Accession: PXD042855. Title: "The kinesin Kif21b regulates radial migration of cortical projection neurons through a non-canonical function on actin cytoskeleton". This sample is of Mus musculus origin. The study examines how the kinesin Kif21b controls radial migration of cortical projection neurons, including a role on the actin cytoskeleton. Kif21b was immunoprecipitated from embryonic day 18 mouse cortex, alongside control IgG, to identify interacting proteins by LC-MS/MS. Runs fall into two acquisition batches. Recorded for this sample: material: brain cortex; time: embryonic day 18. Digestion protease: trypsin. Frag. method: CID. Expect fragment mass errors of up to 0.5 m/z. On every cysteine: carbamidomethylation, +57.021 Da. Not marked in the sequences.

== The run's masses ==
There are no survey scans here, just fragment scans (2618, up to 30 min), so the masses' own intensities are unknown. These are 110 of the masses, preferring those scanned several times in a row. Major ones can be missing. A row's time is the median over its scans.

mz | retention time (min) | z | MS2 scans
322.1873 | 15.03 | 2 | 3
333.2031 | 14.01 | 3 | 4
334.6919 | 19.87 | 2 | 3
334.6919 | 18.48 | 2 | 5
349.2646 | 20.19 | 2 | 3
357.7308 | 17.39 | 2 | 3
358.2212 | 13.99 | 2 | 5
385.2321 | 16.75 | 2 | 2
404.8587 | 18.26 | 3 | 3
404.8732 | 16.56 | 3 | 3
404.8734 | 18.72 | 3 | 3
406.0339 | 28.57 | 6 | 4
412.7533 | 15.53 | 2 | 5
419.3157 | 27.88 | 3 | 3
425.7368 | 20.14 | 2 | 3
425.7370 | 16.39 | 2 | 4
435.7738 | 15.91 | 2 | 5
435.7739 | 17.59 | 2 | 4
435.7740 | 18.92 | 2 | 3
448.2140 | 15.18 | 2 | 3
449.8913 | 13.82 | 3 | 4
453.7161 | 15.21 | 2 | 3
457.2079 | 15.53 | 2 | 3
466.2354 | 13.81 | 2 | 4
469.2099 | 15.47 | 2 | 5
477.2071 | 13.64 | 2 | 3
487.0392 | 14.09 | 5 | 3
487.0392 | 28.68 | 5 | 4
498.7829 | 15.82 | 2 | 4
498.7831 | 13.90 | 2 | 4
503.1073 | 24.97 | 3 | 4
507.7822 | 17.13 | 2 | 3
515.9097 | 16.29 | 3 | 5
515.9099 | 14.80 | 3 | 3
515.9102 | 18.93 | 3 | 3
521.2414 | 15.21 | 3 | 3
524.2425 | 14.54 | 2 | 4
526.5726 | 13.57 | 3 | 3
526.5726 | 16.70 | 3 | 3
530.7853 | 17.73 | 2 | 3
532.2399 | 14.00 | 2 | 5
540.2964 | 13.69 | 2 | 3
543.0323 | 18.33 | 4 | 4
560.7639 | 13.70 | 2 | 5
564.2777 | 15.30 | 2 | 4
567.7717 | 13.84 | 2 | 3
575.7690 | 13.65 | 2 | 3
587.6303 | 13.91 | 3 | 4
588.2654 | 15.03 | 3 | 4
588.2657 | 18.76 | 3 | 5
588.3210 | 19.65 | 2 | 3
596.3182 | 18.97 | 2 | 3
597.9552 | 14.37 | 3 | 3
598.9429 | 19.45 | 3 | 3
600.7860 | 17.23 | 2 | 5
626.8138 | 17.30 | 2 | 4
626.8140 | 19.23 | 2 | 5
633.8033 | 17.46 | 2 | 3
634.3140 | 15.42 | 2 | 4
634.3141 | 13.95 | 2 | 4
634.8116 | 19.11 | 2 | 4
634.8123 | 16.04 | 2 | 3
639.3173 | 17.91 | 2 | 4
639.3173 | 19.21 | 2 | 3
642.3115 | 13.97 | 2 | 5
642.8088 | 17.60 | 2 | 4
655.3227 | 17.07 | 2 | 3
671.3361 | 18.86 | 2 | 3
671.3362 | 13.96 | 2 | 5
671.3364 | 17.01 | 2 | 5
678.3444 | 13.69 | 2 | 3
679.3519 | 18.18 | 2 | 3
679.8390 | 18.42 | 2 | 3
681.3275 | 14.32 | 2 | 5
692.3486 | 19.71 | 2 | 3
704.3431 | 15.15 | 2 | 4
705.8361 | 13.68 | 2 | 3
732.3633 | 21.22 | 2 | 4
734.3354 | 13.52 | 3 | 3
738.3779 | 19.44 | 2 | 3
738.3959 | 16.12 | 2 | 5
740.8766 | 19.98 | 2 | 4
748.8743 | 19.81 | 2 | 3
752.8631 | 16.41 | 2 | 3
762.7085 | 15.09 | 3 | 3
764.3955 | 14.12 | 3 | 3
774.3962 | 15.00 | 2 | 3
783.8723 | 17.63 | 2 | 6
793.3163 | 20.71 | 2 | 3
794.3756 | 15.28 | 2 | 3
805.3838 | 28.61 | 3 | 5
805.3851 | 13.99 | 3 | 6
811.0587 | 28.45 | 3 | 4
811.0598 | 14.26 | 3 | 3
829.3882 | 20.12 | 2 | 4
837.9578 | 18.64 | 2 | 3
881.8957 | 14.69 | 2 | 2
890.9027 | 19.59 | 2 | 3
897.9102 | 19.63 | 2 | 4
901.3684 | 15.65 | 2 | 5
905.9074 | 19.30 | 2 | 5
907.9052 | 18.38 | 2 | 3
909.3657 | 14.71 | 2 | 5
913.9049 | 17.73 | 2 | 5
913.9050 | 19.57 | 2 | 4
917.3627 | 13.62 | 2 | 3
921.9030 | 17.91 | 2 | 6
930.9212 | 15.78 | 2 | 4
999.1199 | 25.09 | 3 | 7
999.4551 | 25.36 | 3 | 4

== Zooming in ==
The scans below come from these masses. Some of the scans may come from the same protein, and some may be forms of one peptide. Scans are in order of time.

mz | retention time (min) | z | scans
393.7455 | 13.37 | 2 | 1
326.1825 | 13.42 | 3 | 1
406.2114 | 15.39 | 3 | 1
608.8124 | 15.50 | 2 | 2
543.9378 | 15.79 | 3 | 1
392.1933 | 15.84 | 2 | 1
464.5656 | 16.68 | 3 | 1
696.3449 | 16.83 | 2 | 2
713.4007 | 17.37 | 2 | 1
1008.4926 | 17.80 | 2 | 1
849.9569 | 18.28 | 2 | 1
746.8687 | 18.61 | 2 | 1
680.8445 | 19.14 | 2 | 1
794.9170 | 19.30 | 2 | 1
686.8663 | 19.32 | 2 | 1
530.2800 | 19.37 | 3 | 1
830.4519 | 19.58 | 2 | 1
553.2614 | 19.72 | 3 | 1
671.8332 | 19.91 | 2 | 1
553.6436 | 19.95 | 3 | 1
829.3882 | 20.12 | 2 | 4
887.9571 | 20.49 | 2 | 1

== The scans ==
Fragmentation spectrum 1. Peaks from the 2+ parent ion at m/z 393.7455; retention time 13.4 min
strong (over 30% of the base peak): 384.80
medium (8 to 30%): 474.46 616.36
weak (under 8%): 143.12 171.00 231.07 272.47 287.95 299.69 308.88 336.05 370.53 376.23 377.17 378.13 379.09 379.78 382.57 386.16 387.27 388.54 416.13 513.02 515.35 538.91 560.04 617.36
Peak labels: 171.00 [b2], 384.80 [precursor-H2O²⁺], 515.35 [y5], 616.36 [y6], 617.36 [y6+i]
Leading candidate: IGTAAVVR
Estimated confidence: 40%
Other possibilities: VAQSILR, probability 15%; something unlisted, probability 45%
The evidence is split between these peptides.

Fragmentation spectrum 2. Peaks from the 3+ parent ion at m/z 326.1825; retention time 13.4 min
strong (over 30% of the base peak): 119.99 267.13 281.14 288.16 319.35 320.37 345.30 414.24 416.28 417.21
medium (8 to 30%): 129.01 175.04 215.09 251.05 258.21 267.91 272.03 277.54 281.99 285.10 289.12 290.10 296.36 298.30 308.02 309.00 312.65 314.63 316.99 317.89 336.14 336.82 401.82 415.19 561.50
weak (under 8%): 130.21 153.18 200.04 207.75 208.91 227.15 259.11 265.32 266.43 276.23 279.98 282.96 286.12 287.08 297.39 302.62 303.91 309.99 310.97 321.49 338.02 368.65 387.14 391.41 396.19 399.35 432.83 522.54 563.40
Peak labels: 119.99 [Imm-F], 129.01 [a1], 175.04 [y1], 267.13 [b2-H2O], 281.14 [b4²⁺], 285.10 [b2], 288.16 [y2], 320.37 [precursor-H2O³⁺], 345.30 [b5²⁺], 396.19 [b3-H2O], 401.82 [b6²⁺ or y6-H2O²⁺], 414.24 [b3], 415.19 [b3+i], 416.28 [y3], 417.21 [y3+i], 563.40 [y4]
Leading candidate: RQEFQIR
Estimated confidence: 60%
Other possibilities: RKEM(ox)QLR, probability 10%; something unlisted, probability 30%
The evidence is split between these peptides.

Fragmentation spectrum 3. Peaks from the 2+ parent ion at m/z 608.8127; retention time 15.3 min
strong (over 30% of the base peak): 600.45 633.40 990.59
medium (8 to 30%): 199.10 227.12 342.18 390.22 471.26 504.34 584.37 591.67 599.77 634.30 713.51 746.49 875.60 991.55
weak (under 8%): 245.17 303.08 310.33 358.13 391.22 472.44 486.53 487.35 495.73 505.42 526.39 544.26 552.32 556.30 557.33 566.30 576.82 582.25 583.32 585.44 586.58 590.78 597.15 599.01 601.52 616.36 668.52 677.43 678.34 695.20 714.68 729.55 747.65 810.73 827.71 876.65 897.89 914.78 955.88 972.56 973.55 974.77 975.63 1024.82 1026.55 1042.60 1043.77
Peak labels: 199.10 [a2], 227.12 [b2], 303.08 [y2], 342.18 [b3], 390.22 [y3], 391.22 [y3+i], 471.26 [b4], 472.44 [b4+i], 504.34 [y4], 505.42 [y4+i], 566.30 [b5-H2O], 584.37 [b5], 585.44 [b5+i], 599.77 [precursor-H2O²⁺], 616.36 [y5-NH3], 633.40 [y5], 634.30 [y5+i], 713.51 [b6], 714.68 [b6+i], 746.49 [y6], 747.65 [y6+i], 875.60 [y7], 876.65 [y7+i], 972.56 [y8-H2O], 973.55 [y8-NH3], 990.59 [y8], 991.55 [y8+i], 1042.60 [b9], 1043.77 [b9+i]
Leading candidate: LIDELENSQR
Estimated confidence: 99%

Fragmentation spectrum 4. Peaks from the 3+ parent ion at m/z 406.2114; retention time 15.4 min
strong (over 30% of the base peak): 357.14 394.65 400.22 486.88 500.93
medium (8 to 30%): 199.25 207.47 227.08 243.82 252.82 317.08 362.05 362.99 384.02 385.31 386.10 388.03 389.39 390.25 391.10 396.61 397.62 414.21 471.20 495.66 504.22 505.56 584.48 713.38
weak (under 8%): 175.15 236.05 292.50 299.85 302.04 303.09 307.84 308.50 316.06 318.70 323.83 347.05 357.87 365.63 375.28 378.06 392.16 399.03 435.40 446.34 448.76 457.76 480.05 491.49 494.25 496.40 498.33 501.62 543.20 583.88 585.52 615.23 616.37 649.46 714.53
The same neutral mass as scan 3, at another charge and at about the same time. Recurring here: scan 3's b2, b4, b6, y3 and y4.
Peak labels: 175.15 [y1], 199.25 [a2], 227.08 [b2], 252.82 [y4²⁺], 317.08 [y5²⁺], 357.14 [b6²⁺], 390.25 [y3], 400.22 [precursor-H2O³⁺], 414.21 [b7²⁺], 457.76 [b8²⁺], 471.20 [b4], 486.88 [y8-H2O²⁺], 495.66 [y8²⁺], 504.22 [y4], 713.38 [b6], 714.53 [b6+i]
Leading candidate: LIDELENSQR
Estimated confidence: 99%

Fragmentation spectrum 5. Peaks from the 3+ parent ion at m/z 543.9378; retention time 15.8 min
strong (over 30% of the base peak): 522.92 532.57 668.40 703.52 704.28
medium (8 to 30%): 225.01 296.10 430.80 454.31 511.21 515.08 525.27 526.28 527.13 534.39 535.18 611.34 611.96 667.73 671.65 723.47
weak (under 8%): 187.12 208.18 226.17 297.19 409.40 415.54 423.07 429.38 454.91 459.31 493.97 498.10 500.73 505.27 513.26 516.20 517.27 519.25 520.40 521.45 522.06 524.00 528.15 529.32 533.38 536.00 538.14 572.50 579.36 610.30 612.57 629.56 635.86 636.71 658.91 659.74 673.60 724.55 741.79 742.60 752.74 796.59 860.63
Peak labels: 225.01 [b2], 296.10 [b3], 430.80 [y6²⁺], 454.31 [b8²⁺], 511.21 [b9²⁺], 515.08 [y12³⁺], 610.30 [y4], 611.34 [y9²⁺], 667.73 [y10²⁺], 703.52 [y11²⁺], 723.47 [y5], 724.55 [y5+i]
Leading candidate: SHAIFTIHLCQM(ox)R
Estimated confidence: 99%

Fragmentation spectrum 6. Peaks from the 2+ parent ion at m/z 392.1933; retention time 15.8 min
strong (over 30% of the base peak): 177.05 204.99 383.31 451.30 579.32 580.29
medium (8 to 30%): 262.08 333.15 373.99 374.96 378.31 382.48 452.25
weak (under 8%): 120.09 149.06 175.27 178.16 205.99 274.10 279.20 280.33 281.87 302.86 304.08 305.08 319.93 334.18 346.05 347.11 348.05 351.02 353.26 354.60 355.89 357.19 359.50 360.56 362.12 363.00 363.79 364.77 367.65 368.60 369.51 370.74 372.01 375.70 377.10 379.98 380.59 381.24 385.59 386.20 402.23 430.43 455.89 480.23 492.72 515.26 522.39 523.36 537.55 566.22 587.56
Peak labels: 120.09 [Imm-F], 177.05 [a2], 204.99 [b2], 262.08 [b3], 304.08 [y2], 333.15 [b4], 383.31 [precursor-H2O²⁺], 451.30 [y3], 452.25 [y3+i], 480.23 [b5], 579.32 [y5], 580.29 [y5+i]
Leading candidate: GFGAFER
Estimated confidence: 85%
Other possibilities: something unlisted, probability 15%

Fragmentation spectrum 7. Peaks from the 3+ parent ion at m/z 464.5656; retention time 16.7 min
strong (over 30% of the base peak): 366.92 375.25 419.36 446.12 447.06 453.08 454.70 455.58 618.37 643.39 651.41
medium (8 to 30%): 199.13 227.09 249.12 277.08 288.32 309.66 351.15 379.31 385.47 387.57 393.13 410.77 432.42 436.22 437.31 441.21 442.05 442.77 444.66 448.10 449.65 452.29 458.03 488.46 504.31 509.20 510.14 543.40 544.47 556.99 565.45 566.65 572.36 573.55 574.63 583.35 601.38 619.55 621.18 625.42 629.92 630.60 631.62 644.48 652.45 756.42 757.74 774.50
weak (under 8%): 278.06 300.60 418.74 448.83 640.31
Peak labels: 199.13 [a2], 227.09 [b2], 288.32 [y2], 375.25 [y3], 410.77 [y7²⁺], 444.66 [b8²⁺], 504.31 [y4], 572.36 [b5], 583.35 [y10²⁺], 618.37 [y5], 619.55 [y5+i], 643.39 [b6], 644.48 [b6+i], 774.50 [b7]
Leading candidate: LLESEAMNESLR
Estimated confidence: 99%

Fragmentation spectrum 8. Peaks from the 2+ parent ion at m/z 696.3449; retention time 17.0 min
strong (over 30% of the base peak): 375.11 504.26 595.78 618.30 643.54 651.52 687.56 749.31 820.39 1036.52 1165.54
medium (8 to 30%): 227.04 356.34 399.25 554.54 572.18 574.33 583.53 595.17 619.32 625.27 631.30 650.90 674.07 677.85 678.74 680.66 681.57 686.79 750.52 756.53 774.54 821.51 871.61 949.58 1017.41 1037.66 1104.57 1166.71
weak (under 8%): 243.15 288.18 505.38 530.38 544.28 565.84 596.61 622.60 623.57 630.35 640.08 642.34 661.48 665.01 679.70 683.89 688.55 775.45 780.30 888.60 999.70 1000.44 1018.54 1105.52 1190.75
Same neutral mass as scan 7, at another charge and at about the same time. Shared peaks include scan 7's b2, b5, y2, y4, y5 and y10²⁺.
Peak labels: 227.04 [b2], 288.18 [y2], 356.34 [b3], 375.11 [y3 or y6²⁺], 504.26 [y4], 505.38 [y4+i], 544.28 [a5], 572.18 [b5], 574.33 [y10-H2O²⁺], 583.53 [y10²⁺], 618.30 [y5], 619.32 [y5+i], 625.27 [b6-H2O], 687.56 [precursor-H2O²⁺], 749.31 [y6], 820.39 [y7], 821.51 [y7+i], 888.60 [b8], 1000.44 [b9-NH3], 1017.41 [b9], 1036.52 [y9], 1037.66 [y9+i], 1104.57 [b10], 1105.52 [b10+i], 1165.54 [y10], 1166.71 [y10+i]
Leading candidate: LLESEAMNESLR
Estimated confidence: 99%

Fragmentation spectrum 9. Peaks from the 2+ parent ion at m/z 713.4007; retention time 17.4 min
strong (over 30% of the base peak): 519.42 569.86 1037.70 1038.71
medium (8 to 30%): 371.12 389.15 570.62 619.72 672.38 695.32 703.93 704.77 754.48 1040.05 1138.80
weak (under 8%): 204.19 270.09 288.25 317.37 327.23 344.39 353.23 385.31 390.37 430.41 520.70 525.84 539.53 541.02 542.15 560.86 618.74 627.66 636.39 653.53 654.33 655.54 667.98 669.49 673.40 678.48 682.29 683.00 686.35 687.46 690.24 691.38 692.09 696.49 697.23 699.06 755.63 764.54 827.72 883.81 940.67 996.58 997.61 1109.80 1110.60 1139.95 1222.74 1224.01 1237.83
Peak labels: 204.19 [y2], 270.09 [b3-H2O], 288.25 [b3], 317.37 [y3], 371.12 [b4-H2O], 389.15 [b4], 430.41 [y4], 519.42 [y10²⁺], 569.86 [y11²⁺], 619.72 [y12²⁺], 654.33 [b7-H2O], 672.38 [b7], 673.40 [b7+i], 704.77 [precursor-H2O²⁺], 754.48 [y7], 755.63 [y7+i], 940.67 [y9], 996.58 [b10], 997.61 [b10+i], 1037.70 [y10], 1038.71 [y10+i], 1109.80 [b11], 1110.60 [b11+i], 1138.80 [y11], 1139.95 [y11+i], 1222.74 [b12], 1237.83 [y12]
Leading candidate: TSVTPGEPQVLLGK
Estimated confidence: 99%

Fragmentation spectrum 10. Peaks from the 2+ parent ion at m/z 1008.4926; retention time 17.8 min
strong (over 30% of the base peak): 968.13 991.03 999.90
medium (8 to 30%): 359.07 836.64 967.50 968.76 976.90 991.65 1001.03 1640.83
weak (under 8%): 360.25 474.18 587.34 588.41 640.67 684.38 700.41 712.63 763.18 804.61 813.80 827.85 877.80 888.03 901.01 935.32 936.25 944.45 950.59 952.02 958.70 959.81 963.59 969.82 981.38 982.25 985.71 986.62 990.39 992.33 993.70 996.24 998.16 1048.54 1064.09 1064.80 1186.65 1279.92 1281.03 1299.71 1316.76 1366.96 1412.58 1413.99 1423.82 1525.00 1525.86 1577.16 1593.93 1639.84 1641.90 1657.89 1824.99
Peak labels: 359.07 [y3], 360.25 [y3+i], 587.34 [y5], 588.41 [y5+i], 640.67 [y11²⁺], 700.41 [y6], 836.64 [y15²⁺], 950.59 [y8], 999.90 [precursor-H2O²⁺], 1064.80 [y9], 1299.71 [b12-NH3], 1366.96 [y12], 1412.58 [b13-NH3], 1525.00 [y14], 1525.86 [b14-NH3], 1640.83 [b15-NH3], 1641.90 [b15-NH3+i], 1657.89 [b15], 1824.99 [b17-NH3]
Leading candidate: QTDM(ox)TGSSQNHLLLDALR
Estimated confidence: 99%

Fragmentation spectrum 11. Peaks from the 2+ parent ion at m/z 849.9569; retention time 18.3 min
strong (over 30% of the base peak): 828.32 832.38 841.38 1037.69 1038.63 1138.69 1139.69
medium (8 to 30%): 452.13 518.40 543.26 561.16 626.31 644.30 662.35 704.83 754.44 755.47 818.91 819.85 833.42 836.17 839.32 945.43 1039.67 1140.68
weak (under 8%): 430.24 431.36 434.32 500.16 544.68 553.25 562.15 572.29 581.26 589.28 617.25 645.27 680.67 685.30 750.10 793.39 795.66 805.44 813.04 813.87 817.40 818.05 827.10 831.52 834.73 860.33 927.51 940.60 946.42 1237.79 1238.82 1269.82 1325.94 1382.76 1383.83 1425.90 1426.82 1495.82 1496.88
Relative to scan 9, the neutral mass is about 273.11 Da heavier. Recurring here: that scan's y4, y7, y9, y10, y11 and y12. Moved by the same mass: scan 9's b3 to 561.16 (b5 here), b4 to 662.35 (b6 here), b7 to 945.43 (b9 here), b11 to 1382.76 (b13 here), b12 to 1495.82 (b14 here).
Peak labels: 430.24 [y4], 434.32 [a4], 543.26 [b5-H2O], 561.16 [b5], 562.15 [b5+i], 644.30 [b6-H2O], 662.35 [b6], 754.44 [y7], 755.47 [y7+i], 793.39 [y15²⁺], 841.38 [precursor-H2O²⁺], 927.51 [b9-H2O], 940.60 [y9], 945.43 [b9], 946.42 [b9+i], 1037.69 [y10], 1038.63 [y10+i], 1138.69 [y11], 1139.69 [y11+i], 1237.79 [y12], 1382.76 [b13], 1383.83 [b13+i], 1425.90 [y14], 1426.82 [y14+i], 1495.82 [b14], 1496.88 [b14+i]
Leading candidate: ICTSVTPGEPQVLLGK
Estimated confidence: 99%

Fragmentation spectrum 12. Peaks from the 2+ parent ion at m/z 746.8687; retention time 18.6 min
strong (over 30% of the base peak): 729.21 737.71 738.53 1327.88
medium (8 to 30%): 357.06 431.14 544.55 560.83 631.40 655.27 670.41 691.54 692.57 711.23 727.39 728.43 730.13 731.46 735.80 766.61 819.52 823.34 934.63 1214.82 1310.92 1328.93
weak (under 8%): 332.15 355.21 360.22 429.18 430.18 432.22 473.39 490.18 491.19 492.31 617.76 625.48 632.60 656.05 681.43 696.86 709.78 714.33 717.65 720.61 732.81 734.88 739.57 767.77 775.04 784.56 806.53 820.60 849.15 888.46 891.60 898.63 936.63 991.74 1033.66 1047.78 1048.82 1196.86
Peak labels: 355.21 [b3], 670.41 [b6], 691.54 [y6-H2O], 727.39 [b7], 737.71 [precursor-H2O²⁺], 766.61 [y7 or b8-H2O], 784.56 [b8], 806.53 [y8-NH3], 823.34 [y8], 898.63 [b9], 936.63 [y9], 1214.82 [b12], 1327.88 [b13], 1328.93 [b13+i]
Leading candidate: LLQDSLGGNSQTIM(ox)
Estimated confidence: 99%

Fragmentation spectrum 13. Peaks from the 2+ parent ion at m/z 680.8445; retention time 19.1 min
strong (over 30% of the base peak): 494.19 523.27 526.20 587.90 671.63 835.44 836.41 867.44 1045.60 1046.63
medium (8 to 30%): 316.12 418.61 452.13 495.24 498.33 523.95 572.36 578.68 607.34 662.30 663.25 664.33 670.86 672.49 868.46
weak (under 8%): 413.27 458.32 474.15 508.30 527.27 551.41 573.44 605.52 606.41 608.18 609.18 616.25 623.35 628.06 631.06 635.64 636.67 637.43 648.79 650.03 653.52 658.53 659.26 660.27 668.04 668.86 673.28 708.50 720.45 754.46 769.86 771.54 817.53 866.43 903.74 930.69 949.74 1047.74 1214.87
Peak labels: 316.12 [b3], 413.27 [b4], 418.61 [y7²⁺], 494.19 [y4], 495.24 [y4+i], 498.33 [a5], 508.30 [b5-H2O], 523.27 [y9²⁺], 526.20 [b5], 527.27 [b5+i], 587.90 [y10²⁺], 607.34 [y5], 623.35 [b6], 671.63 [precursor-H2O²⁺], 720.45 [y6-H2O], 754.46 [b7], 817.53 [y7-H2O], 835.44 [y7], 836.41 [y7+i], 867.44 [b8], 868.46 [b8+i], 1045.60 [y9], 1046.63 [y9+i]
Leading candidate: GEEPLPMLPSYK
Estimated confidence: 99%

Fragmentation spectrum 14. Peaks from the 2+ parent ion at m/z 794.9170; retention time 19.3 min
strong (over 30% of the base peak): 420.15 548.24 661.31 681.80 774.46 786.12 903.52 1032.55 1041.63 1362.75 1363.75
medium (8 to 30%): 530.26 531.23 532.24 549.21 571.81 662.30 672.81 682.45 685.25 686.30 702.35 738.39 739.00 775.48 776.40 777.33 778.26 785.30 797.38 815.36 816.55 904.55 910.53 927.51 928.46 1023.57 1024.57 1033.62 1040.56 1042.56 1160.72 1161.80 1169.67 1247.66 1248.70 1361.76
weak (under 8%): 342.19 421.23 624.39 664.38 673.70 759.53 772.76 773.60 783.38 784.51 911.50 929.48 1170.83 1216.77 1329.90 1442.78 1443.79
Peak labels: 342.19 [b3], 420.15 [y3], 421.23 [y3+i], 530.26 [y4-H2O], 531.23 [y4-NH3], 532.24 [y4-NH3+i], 548.24 [y4], 549.21 [y4+i], 571.81 [y9-H2O²⁺], 624.39 [y10²⁺], 661.31 [y5], 662.30 [y5+i], 672.81 [y11-H2O²⁺], 681.80 [y11²⁺], 686.30 [b6], 738.39 [y12²⁺], 774.46 [y6], 775.48 [y6+i], 786.12 [precursor-H2O²⁺], 797.38 [b7-H2O], 815.36 [b7], 816.55 [b7+i], 903.52 [y7], 904.55 [y7+i], 910.53 [b8-H2O], 928.46 [b8], 929.48 [b8+i], 1023.57 [b9-H2O], 1032.55 [y8], 1033.62 [y8+i], 1041.63 [b9], 1042.56 [b9+i], 1160.72 [y9], 1161.80 [y9+i], 1169.67 [b10], 1170.83 [b10+i], 1247.66 [y10], 1248.70 [y10+i], 1362.75 [y11], 1363.75 [y11+i], 1442.78 [b12], 1443.79 [b12+i]
Leading candidate: LIN(deam)SQEELIQCLK
Estimated confidence: 98%

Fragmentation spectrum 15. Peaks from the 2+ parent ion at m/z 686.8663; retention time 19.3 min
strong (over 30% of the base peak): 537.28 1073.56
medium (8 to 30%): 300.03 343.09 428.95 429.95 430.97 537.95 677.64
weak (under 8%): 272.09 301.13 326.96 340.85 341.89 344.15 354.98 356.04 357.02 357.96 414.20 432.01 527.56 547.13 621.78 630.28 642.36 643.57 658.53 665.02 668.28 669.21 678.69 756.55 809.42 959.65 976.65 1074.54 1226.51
Peak labels: 300.03 [b2], 414.20 [y4], 537.28 [y10²⁺], 677.64 [precursor-H2O²⁺], 756.55 [y7], 1073.56 [y10], 1074.54 [y10+i]
Leading candidate: IWPGYNDLPAVK
Estimated confidence: 98%

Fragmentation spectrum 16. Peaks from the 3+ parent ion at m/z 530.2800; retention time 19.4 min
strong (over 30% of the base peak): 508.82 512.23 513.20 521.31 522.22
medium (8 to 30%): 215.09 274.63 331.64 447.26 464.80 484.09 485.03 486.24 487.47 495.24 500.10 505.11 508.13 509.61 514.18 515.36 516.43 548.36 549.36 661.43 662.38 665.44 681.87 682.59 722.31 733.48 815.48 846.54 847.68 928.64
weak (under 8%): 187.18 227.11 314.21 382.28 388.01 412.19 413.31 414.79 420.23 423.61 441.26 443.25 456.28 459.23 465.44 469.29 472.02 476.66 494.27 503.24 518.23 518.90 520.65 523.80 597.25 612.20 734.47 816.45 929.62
The same neutral mass as scan 14, in a different charge state and at about the same time. Recurring here: scan 14's b7, b8, y3, y4, y5 and y11²⁺.
Peak labels: 227.11 [b2], 314.21 [a3], 388.01 [y6²⁺], 412.19 [b4-NH3], 420.23 [y3], 464.80 [b8²⁺], 512.23 [b9-H2O²⁺], 521.31 [b9²⁺], 548.36 [y4], 549.36 [y4+i], 661.43 [y5], 662.38 [y5+i], 665.44 [b11²⁺], 681.87 [y11²⁺], 722.31 [b12²⁺], 815.48 [b7], 816.45 [b7+i], 928.64 [b8], 929.62 [b8+i]
Leading candidate: LIN(deam)SQEELIQCLK
Estimated confidence: 65%
Other possibilities: LINSQ(deam)EELIQCLK, probability 25%
Positional isomers that this scan does not fully resolve.

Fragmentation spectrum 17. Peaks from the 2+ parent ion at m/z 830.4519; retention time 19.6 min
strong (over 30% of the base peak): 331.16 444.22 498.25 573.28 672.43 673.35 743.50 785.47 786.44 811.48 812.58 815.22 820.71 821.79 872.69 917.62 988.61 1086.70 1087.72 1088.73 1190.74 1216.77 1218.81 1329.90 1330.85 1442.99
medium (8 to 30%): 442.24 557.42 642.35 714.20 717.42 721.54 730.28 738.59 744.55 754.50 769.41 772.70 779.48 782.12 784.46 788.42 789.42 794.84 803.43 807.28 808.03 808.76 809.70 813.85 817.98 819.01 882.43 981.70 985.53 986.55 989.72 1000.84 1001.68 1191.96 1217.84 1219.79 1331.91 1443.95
Peak labels: 331.16 [y3], 442.24 [b4], 444.22 [y4], 557.42 [y5], 573.28 [b5], 642.35 [b6-H2O], 672.43 [y6], 673.35 [y6+i], 743.50 [y7], 744.55 [y7+i], 788.42 [b7], 821.79 [precursor-H2O²⁺], 872.69 [y8], 917.62 [b8], 988.61 [b9], 989.72 [b9+i], 1000.84 [y9], 1001.68 [y9+i], 1087.72 [y10], 1088.73 [y10+i], 1216.77 [b11], 1217.84 [b11+i], 1218.81 [y11], 1219.79 [y11+i], 1329.90 [b12], 1330.85 [b12+i], 1442.99 [b13], 1443.95 [b13+i]
Leading candidate: VTQLMSQEAN(deam)LLLAK
Estimated confidence: 99%

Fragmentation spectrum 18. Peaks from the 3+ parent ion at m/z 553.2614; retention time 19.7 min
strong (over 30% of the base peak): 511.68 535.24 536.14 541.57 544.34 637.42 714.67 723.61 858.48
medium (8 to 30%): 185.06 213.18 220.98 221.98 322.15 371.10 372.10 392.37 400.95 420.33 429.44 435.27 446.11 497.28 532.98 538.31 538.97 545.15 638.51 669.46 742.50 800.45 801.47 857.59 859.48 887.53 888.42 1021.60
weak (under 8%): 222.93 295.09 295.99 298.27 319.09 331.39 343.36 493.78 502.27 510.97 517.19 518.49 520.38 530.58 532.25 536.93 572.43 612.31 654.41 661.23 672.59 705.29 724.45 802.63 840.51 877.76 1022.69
Peak labels: 213.18 [b2], 322.15 [y2], 392.37 [b8-H2O²⁺], 400.95 [y6²⁺], 429.44 [y7²⁺], 435.27 [y3], 493.78 [y8²⁺], 502.27 [b10-H2O²⁺], 511.68 [b10²⁺], 544.34 [y9²⁺], 612.31 [b12²⁺], 637.42 [y5], 638.51 [y5+i], 654.41 [b7-H2O], 672.59 [b7], 723.61 [y13²⁺], 742.50 [b14²⁺], 800.45 [y6], 801.47 [b8], 802.63 [b8+i], 857.59 [y7], 858.48 [b9], 859.48 [b9+i], 1021.60 [b10], 1022.69 [b10+i]
Leading candidate: VIGEDGTEGYSDLFR
Estimated confidence: 99%

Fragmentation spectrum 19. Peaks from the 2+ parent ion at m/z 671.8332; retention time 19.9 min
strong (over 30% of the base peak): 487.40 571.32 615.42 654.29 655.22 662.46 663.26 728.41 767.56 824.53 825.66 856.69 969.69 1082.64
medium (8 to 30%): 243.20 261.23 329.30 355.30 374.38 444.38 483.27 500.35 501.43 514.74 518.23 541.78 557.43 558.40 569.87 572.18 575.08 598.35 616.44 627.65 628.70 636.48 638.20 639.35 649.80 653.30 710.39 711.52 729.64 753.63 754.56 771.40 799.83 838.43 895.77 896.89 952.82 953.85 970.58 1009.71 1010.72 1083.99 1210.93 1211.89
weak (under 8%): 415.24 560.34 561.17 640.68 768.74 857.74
Peak labels: 243.20 [y2-H2O], 261.23 [y2], 374.38 [y3], 415.24 [b5], 487.40 [y4], 598.35 [b7-NH3 or y6-NH3], 615.42 [y6 or b7], 663.26 [precursor-H2O²⁺], 710.39 [b8-H2O], 711.52 [b8-NH3 or y7-NH3], 728.41 [b8 or y7], 767.56 [b9-H2O], 768.74 [b9-H2O+i], 799.83 [y8], 838.43 [b10-H2O], 856.69 [b10], 857.74 [b10+i], 969.69 [b11], 970.58 [b11+i], 1082.64 [b12], 1210.93 [b13], 1211.89 [b13+i]
Leading candidate: AGDGNEAIGALIQN
Estimated confidence: 99%

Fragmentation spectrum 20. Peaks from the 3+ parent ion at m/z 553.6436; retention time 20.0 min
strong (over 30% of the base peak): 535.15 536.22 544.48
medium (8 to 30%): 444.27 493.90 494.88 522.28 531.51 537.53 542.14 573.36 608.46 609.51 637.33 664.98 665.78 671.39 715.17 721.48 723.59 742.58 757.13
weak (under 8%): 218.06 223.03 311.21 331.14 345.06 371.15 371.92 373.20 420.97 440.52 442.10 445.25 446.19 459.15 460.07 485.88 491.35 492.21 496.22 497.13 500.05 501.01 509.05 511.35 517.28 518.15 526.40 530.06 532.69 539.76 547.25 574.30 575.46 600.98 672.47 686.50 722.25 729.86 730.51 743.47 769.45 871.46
Peak labels: 218.06 [y2], 311.21 [b3-H2O], 444.27 [y4], 494.88 [b9²⁺], 573.36 [b5], 574.30 [b5+i], 608.46 [b11²⁺], 609.51 [y11²⁺], 664.98 [b12²⁺], 671.39 [y6], 672.47 [y6+i], 729.86 [y13²⁺], 742.58 [y7], 743.47 [y7+i], 757.13 [b14²⁺], 871.46 [y8]
Leading candidate: VTQLMSQEANLLLAK
Estimated confidence: 99%

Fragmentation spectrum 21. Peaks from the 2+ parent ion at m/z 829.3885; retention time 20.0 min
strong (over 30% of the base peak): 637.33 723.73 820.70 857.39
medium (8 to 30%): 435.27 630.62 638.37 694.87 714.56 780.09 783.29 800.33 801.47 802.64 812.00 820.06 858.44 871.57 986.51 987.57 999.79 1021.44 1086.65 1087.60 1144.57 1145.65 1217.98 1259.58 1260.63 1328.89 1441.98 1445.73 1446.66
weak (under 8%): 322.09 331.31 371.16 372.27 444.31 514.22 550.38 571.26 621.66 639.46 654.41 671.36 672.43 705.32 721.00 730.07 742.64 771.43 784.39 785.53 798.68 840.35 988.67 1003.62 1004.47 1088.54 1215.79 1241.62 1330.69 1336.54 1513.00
Same neutral mass as scan 18, at another charge and at about the same time. Shared peaks include scan 18's b9, b10, y2, y3, y5, y6, y7 and y13²⁺.
Peak labels: 322.09 [y2], 435.27 [y3], 514.22 [b5], 550.38 [y4], 571.26 [b6], 630.62 [y11²⁺], 637.33 [y5], 638.37 [y5+i], 654.41 [b7-H2O], 694.87 [y12²⁺], 714.56 [y13-H2O²⁺], 723.73 [y13²⁺], 780.09 [y14²⁺], 800.33 [y6], 801.47 [b8], 802.64 [b8+i], 820.70 [precursor-H2O²⁺], 857.39 [y7], 858.44 [b9], 986.51 [y8], 987.57 [y8+i], 1003.62 [b10-H2O], 1021.44 [b10], 1087.60 [y9], 1088.54 [y9+i], 1144.57 [y10], 1145.65 [y10+i], 1241.62 [y11-H2O], 1259.58 [y11], 1260.63 [y11+i], 1336.54 [b13], 1445.73 [y13], 1446.66 [y13+i]
Leading candidate: VIGEDGTEGYSDLFR
Estimated confidence: 99%

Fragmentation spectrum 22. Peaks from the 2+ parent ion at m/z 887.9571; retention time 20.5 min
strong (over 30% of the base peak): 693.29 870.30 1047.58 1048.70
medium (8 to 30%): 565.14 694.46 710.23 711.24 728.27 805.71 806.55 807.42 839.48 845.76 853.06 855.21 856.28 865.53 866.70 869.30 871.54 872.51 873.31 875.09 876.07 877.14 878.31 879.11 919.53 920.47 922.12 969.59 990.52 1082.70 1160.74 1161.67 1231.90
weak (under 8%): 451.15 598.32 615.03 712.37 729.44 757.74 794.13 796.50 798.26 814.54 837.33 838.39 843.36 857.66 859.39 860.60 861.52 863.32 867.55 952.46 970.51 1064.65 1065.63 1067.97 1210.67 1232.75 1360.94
Relative to scan 19, the neutral mass is about 432.25 Da heavier. The peaks in common include scan 19's b10, b11, b12 and b13. Moved by the same mass: that scan's y2 to 693.29 (y5 here), y3 to 806.55 (y6 here), y4 to 919.53 (y7 here), y8 to 1231.90 (y11 here).
Peak labels: 451.15 [y3], 565.14 [y4], 598.32 [b7-NH3], 693.29 [y5], 694.46 [y5+i], 710.23 [b8-H2O], 711.24 [b8-NH3], 712.37 [b8-NH3+i], 728.27 [b8], 729.44 [b8+i], 806.55 [y6], 807.42 [y6+i], 838.39 [b10-H2O], 839.48 [b10-NH3], 856.28 [b10], 919.53 [y7], 920.47 [y7+i], 952.46 [b11-NH3], 969.59 [b11], 990.52 [y8], 1047.58 [y9], 1048.70 [y9+i], 1064.65 [b12-H2O], 1082.70 [b12], 1160.74 [y10], 1210.67 [b13], 1231.90 [y11], 1232.75 [y11+i], 1360.94 [y12]
Leading candidate: AGDGNEAIGALIQNYIR
Estimated confidence: 99%

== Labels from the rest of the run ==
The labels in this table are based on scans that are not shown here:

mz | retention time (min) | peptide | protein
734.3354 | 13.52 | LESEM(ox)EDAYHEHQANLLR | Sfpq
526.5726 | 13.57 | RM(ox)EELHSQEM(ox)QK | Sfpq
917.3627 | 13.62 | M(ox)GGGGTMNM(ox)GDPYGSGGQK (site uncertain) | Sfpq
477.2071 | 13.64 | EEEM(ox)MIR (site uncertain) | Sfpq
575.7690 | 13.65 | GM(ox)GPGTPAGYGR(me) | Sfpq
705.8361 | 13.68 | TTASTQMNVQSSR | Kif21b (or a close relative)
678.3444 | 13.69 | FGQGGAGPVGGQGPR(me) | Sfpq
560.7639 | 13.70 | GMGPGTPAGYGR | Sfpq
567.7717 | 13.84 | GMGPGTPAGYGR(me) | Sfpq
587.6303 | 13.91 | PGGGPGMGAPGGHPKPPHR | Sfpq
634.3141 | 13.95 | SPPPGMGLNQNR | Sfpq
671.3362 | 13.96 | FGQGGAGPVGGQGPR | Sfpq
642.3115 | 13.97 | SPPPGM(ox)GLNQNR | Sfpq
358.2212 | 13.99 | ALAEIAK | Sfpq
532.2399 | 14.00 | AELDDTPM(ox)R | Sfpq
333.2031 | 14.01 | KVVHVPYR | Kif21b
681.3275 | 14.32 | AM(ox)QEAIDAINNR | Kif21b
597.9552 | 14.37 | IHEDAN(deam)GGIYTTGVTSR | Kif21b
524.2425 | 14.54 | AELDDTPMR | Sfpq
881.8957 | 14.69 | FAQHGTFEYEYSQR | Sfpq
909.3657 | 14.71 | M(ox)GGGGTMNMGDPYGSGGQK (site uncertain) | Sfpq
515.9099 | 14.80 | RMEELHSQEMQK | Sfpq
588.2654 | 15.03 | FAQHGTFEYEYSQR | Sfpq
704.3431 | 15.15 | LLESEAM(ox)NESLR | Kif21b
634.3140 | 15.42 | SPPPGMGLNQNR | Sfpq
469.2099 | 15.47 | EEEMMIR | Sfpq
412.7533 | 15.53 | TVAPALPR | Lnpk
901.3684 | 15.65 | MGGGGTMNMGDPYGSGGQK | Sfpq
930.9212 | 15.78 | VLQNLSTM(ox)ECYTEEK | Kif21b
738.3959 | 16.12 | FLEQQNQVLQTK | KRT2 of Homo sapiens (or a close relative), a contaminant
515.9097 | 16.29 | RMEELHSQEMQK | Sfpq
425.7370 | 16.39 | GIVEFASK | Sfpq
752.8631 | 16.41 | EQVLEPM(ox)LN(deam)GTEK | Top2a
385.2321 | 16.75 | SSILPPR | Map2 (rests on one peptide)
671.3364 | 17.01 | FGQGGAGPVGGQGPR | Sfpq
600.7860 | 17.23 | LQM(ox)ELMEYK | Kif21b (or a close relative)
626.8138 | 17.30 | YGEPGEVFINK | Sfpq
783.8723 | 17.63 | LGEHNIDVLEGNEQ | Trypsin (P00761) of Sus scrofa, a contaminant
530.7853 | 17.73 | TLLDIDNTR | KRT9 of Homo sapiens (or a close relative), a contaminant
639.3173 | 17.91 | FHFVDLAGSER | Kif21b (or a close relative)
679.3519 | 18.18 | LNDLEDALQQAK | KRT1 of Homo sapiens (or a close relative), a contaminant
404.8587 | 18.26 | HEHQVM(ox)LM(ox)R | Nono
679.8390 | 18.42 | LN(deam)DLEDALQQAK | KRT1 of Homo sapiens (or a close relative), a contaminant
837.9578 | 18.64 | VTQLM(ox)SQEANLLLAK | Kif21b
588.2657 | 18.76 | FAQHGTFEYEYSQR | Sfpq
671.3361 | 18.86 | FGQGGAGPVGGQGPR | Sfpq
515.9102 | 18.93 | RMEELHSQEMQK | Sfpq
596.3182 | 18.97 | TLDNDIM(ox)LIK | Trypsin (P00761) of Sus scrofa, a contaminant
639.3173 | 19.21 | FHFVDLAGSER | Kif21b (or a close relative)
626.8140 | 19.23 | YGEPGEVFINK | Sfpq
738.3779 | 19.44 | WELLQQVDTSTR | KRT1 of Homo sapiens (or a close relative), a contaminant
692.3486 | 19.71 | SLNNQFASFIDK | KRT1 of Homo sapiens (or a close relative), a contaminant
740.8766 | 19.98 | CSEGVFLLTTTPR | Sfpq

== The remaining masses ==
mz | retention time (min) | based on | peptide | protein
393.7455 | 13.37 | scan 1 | IGTAAVVR (only a guess) | -
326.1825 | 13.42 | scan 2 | RQEFQIR (uncertain) | Kif21b, if the peptide is right
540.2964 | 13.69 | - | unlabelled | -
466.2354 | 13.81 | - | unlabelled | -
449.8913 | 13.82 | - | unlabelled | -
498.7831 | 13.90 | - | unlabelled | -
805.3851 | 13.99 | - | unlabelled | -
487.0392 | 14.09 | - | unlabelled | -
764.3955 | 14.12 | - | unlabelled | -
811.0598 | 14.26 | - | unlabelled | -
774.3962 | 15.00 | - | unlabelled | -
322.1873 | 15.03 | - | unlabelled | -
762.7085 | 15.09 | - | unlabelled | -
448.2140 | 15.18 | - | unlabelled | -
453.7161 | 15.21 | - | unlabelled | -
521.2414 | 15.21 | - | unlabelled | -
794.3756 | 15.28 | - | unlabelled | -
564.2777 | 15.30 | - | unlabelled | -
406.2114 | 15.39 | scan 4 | LIDELENSQR | Kif21b
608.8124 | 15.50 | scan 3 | LIDELENSQR | Kif21b
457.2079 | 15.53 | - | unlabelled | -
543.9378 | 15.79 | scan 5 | SHAIFTIHLCQM(ox)R | Kif21b
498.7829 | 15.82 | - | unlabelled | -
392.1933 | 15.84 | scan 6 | GFGAFER | -
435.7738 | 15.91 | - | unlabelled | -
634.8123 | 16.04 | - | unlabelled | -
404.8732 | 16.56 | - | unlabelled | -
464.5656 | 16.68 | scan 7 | LLESEAMNESLR | Kif21b
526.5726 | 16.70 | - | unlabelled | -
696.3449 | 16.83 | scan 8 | LLESEAMNESLR | Kif21b
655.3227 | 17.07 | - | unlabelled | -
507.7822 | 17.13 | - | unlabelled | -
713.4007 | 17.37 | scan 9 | TSVTPGEPQVLLGK | Kif21b
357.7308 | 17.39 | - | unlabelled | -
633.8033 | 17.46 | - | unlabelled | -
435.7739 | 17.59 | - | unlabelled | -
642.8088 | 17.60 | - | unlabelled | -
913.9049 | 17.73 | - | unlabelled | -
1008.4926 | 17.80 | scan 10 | QTDM(ox)TGSSQNHLLLDALR | Kif21b
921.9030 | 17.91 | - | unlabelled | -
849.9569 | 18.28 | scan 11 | ICTSVTPGEPQVLLGK | Kif21b
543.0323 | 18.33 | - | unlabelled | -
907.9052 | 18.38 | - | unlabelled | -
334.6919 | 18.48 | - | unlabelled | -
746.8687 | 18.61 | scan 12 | LLQDSLGGNSQTIM(ox) | Kif21b (or a close relative)
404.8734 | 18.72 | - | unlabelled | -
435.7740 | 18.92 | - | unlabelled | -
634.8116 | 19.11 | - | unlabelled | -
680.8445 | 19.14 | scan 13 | GEEPLPMLPSYK | Top2a
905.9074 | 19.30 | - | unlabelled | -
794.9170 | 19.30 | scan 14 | LIN(deam)SQEELIQCLK | Kif21b
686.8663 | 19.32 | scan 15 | IWPGYNDLPAVK | Cdk11b
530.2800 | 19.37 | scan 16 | LIN(deam)SQEELIQCLK (site uncertain) | Kif21b
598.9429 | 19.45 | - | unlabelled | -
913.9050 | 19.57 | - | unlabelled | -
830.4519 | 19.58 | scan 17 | VTQLMSQEAN(deam)LLLAK | Kif21b
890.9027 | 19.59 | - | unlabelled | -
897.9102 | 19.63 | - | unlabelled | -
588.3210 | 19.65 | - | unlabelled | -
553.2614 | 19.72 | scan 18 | VIGEDGTEGYSDLFR | Kif21b
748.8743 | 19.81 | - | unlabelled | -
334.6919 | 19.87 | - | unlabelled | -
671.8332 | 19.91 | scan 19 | AGDGNEAIGALIQN | Kif21b
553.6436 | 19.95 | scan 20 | VTQLMSQEANLLLAK | Kif21b
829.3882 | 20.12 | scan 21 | VIGEDGTEGYSDLFR | Kif21b
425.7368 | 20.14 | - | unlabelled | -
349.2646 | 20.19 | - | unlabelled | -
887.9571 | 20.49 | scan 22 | AGDGNEAIGALIQNYIR | Kif21b
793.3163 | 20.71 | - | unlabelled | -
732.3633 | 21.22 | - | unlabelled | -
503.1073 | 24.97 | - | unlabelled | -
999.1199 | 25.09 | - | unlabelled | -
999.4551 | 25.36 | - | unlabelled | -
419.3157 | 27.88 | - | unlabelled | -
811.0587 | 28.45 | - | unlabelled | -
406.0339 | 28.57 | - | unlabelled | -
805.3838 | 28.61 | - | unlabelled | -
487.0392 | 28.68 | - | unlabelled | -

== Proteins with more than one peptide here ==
- Scans 3, 4, 5, 7, 8, 9, 10, 11, 12, 14, 16, 17, 18, 19, 20, 21 and 22: 12 peptides of Kinesin-like protein KIF21B (Kif21b, Q9QXL1). These scans cover residues 29-44, 193-205, 225-237, 331-344, 409-423, 453-484, 493-504, 650-659 and 1065-1082 of its 1668 residues. 1 of the peptides could also come from a close relative. Scan 2 may belong here too.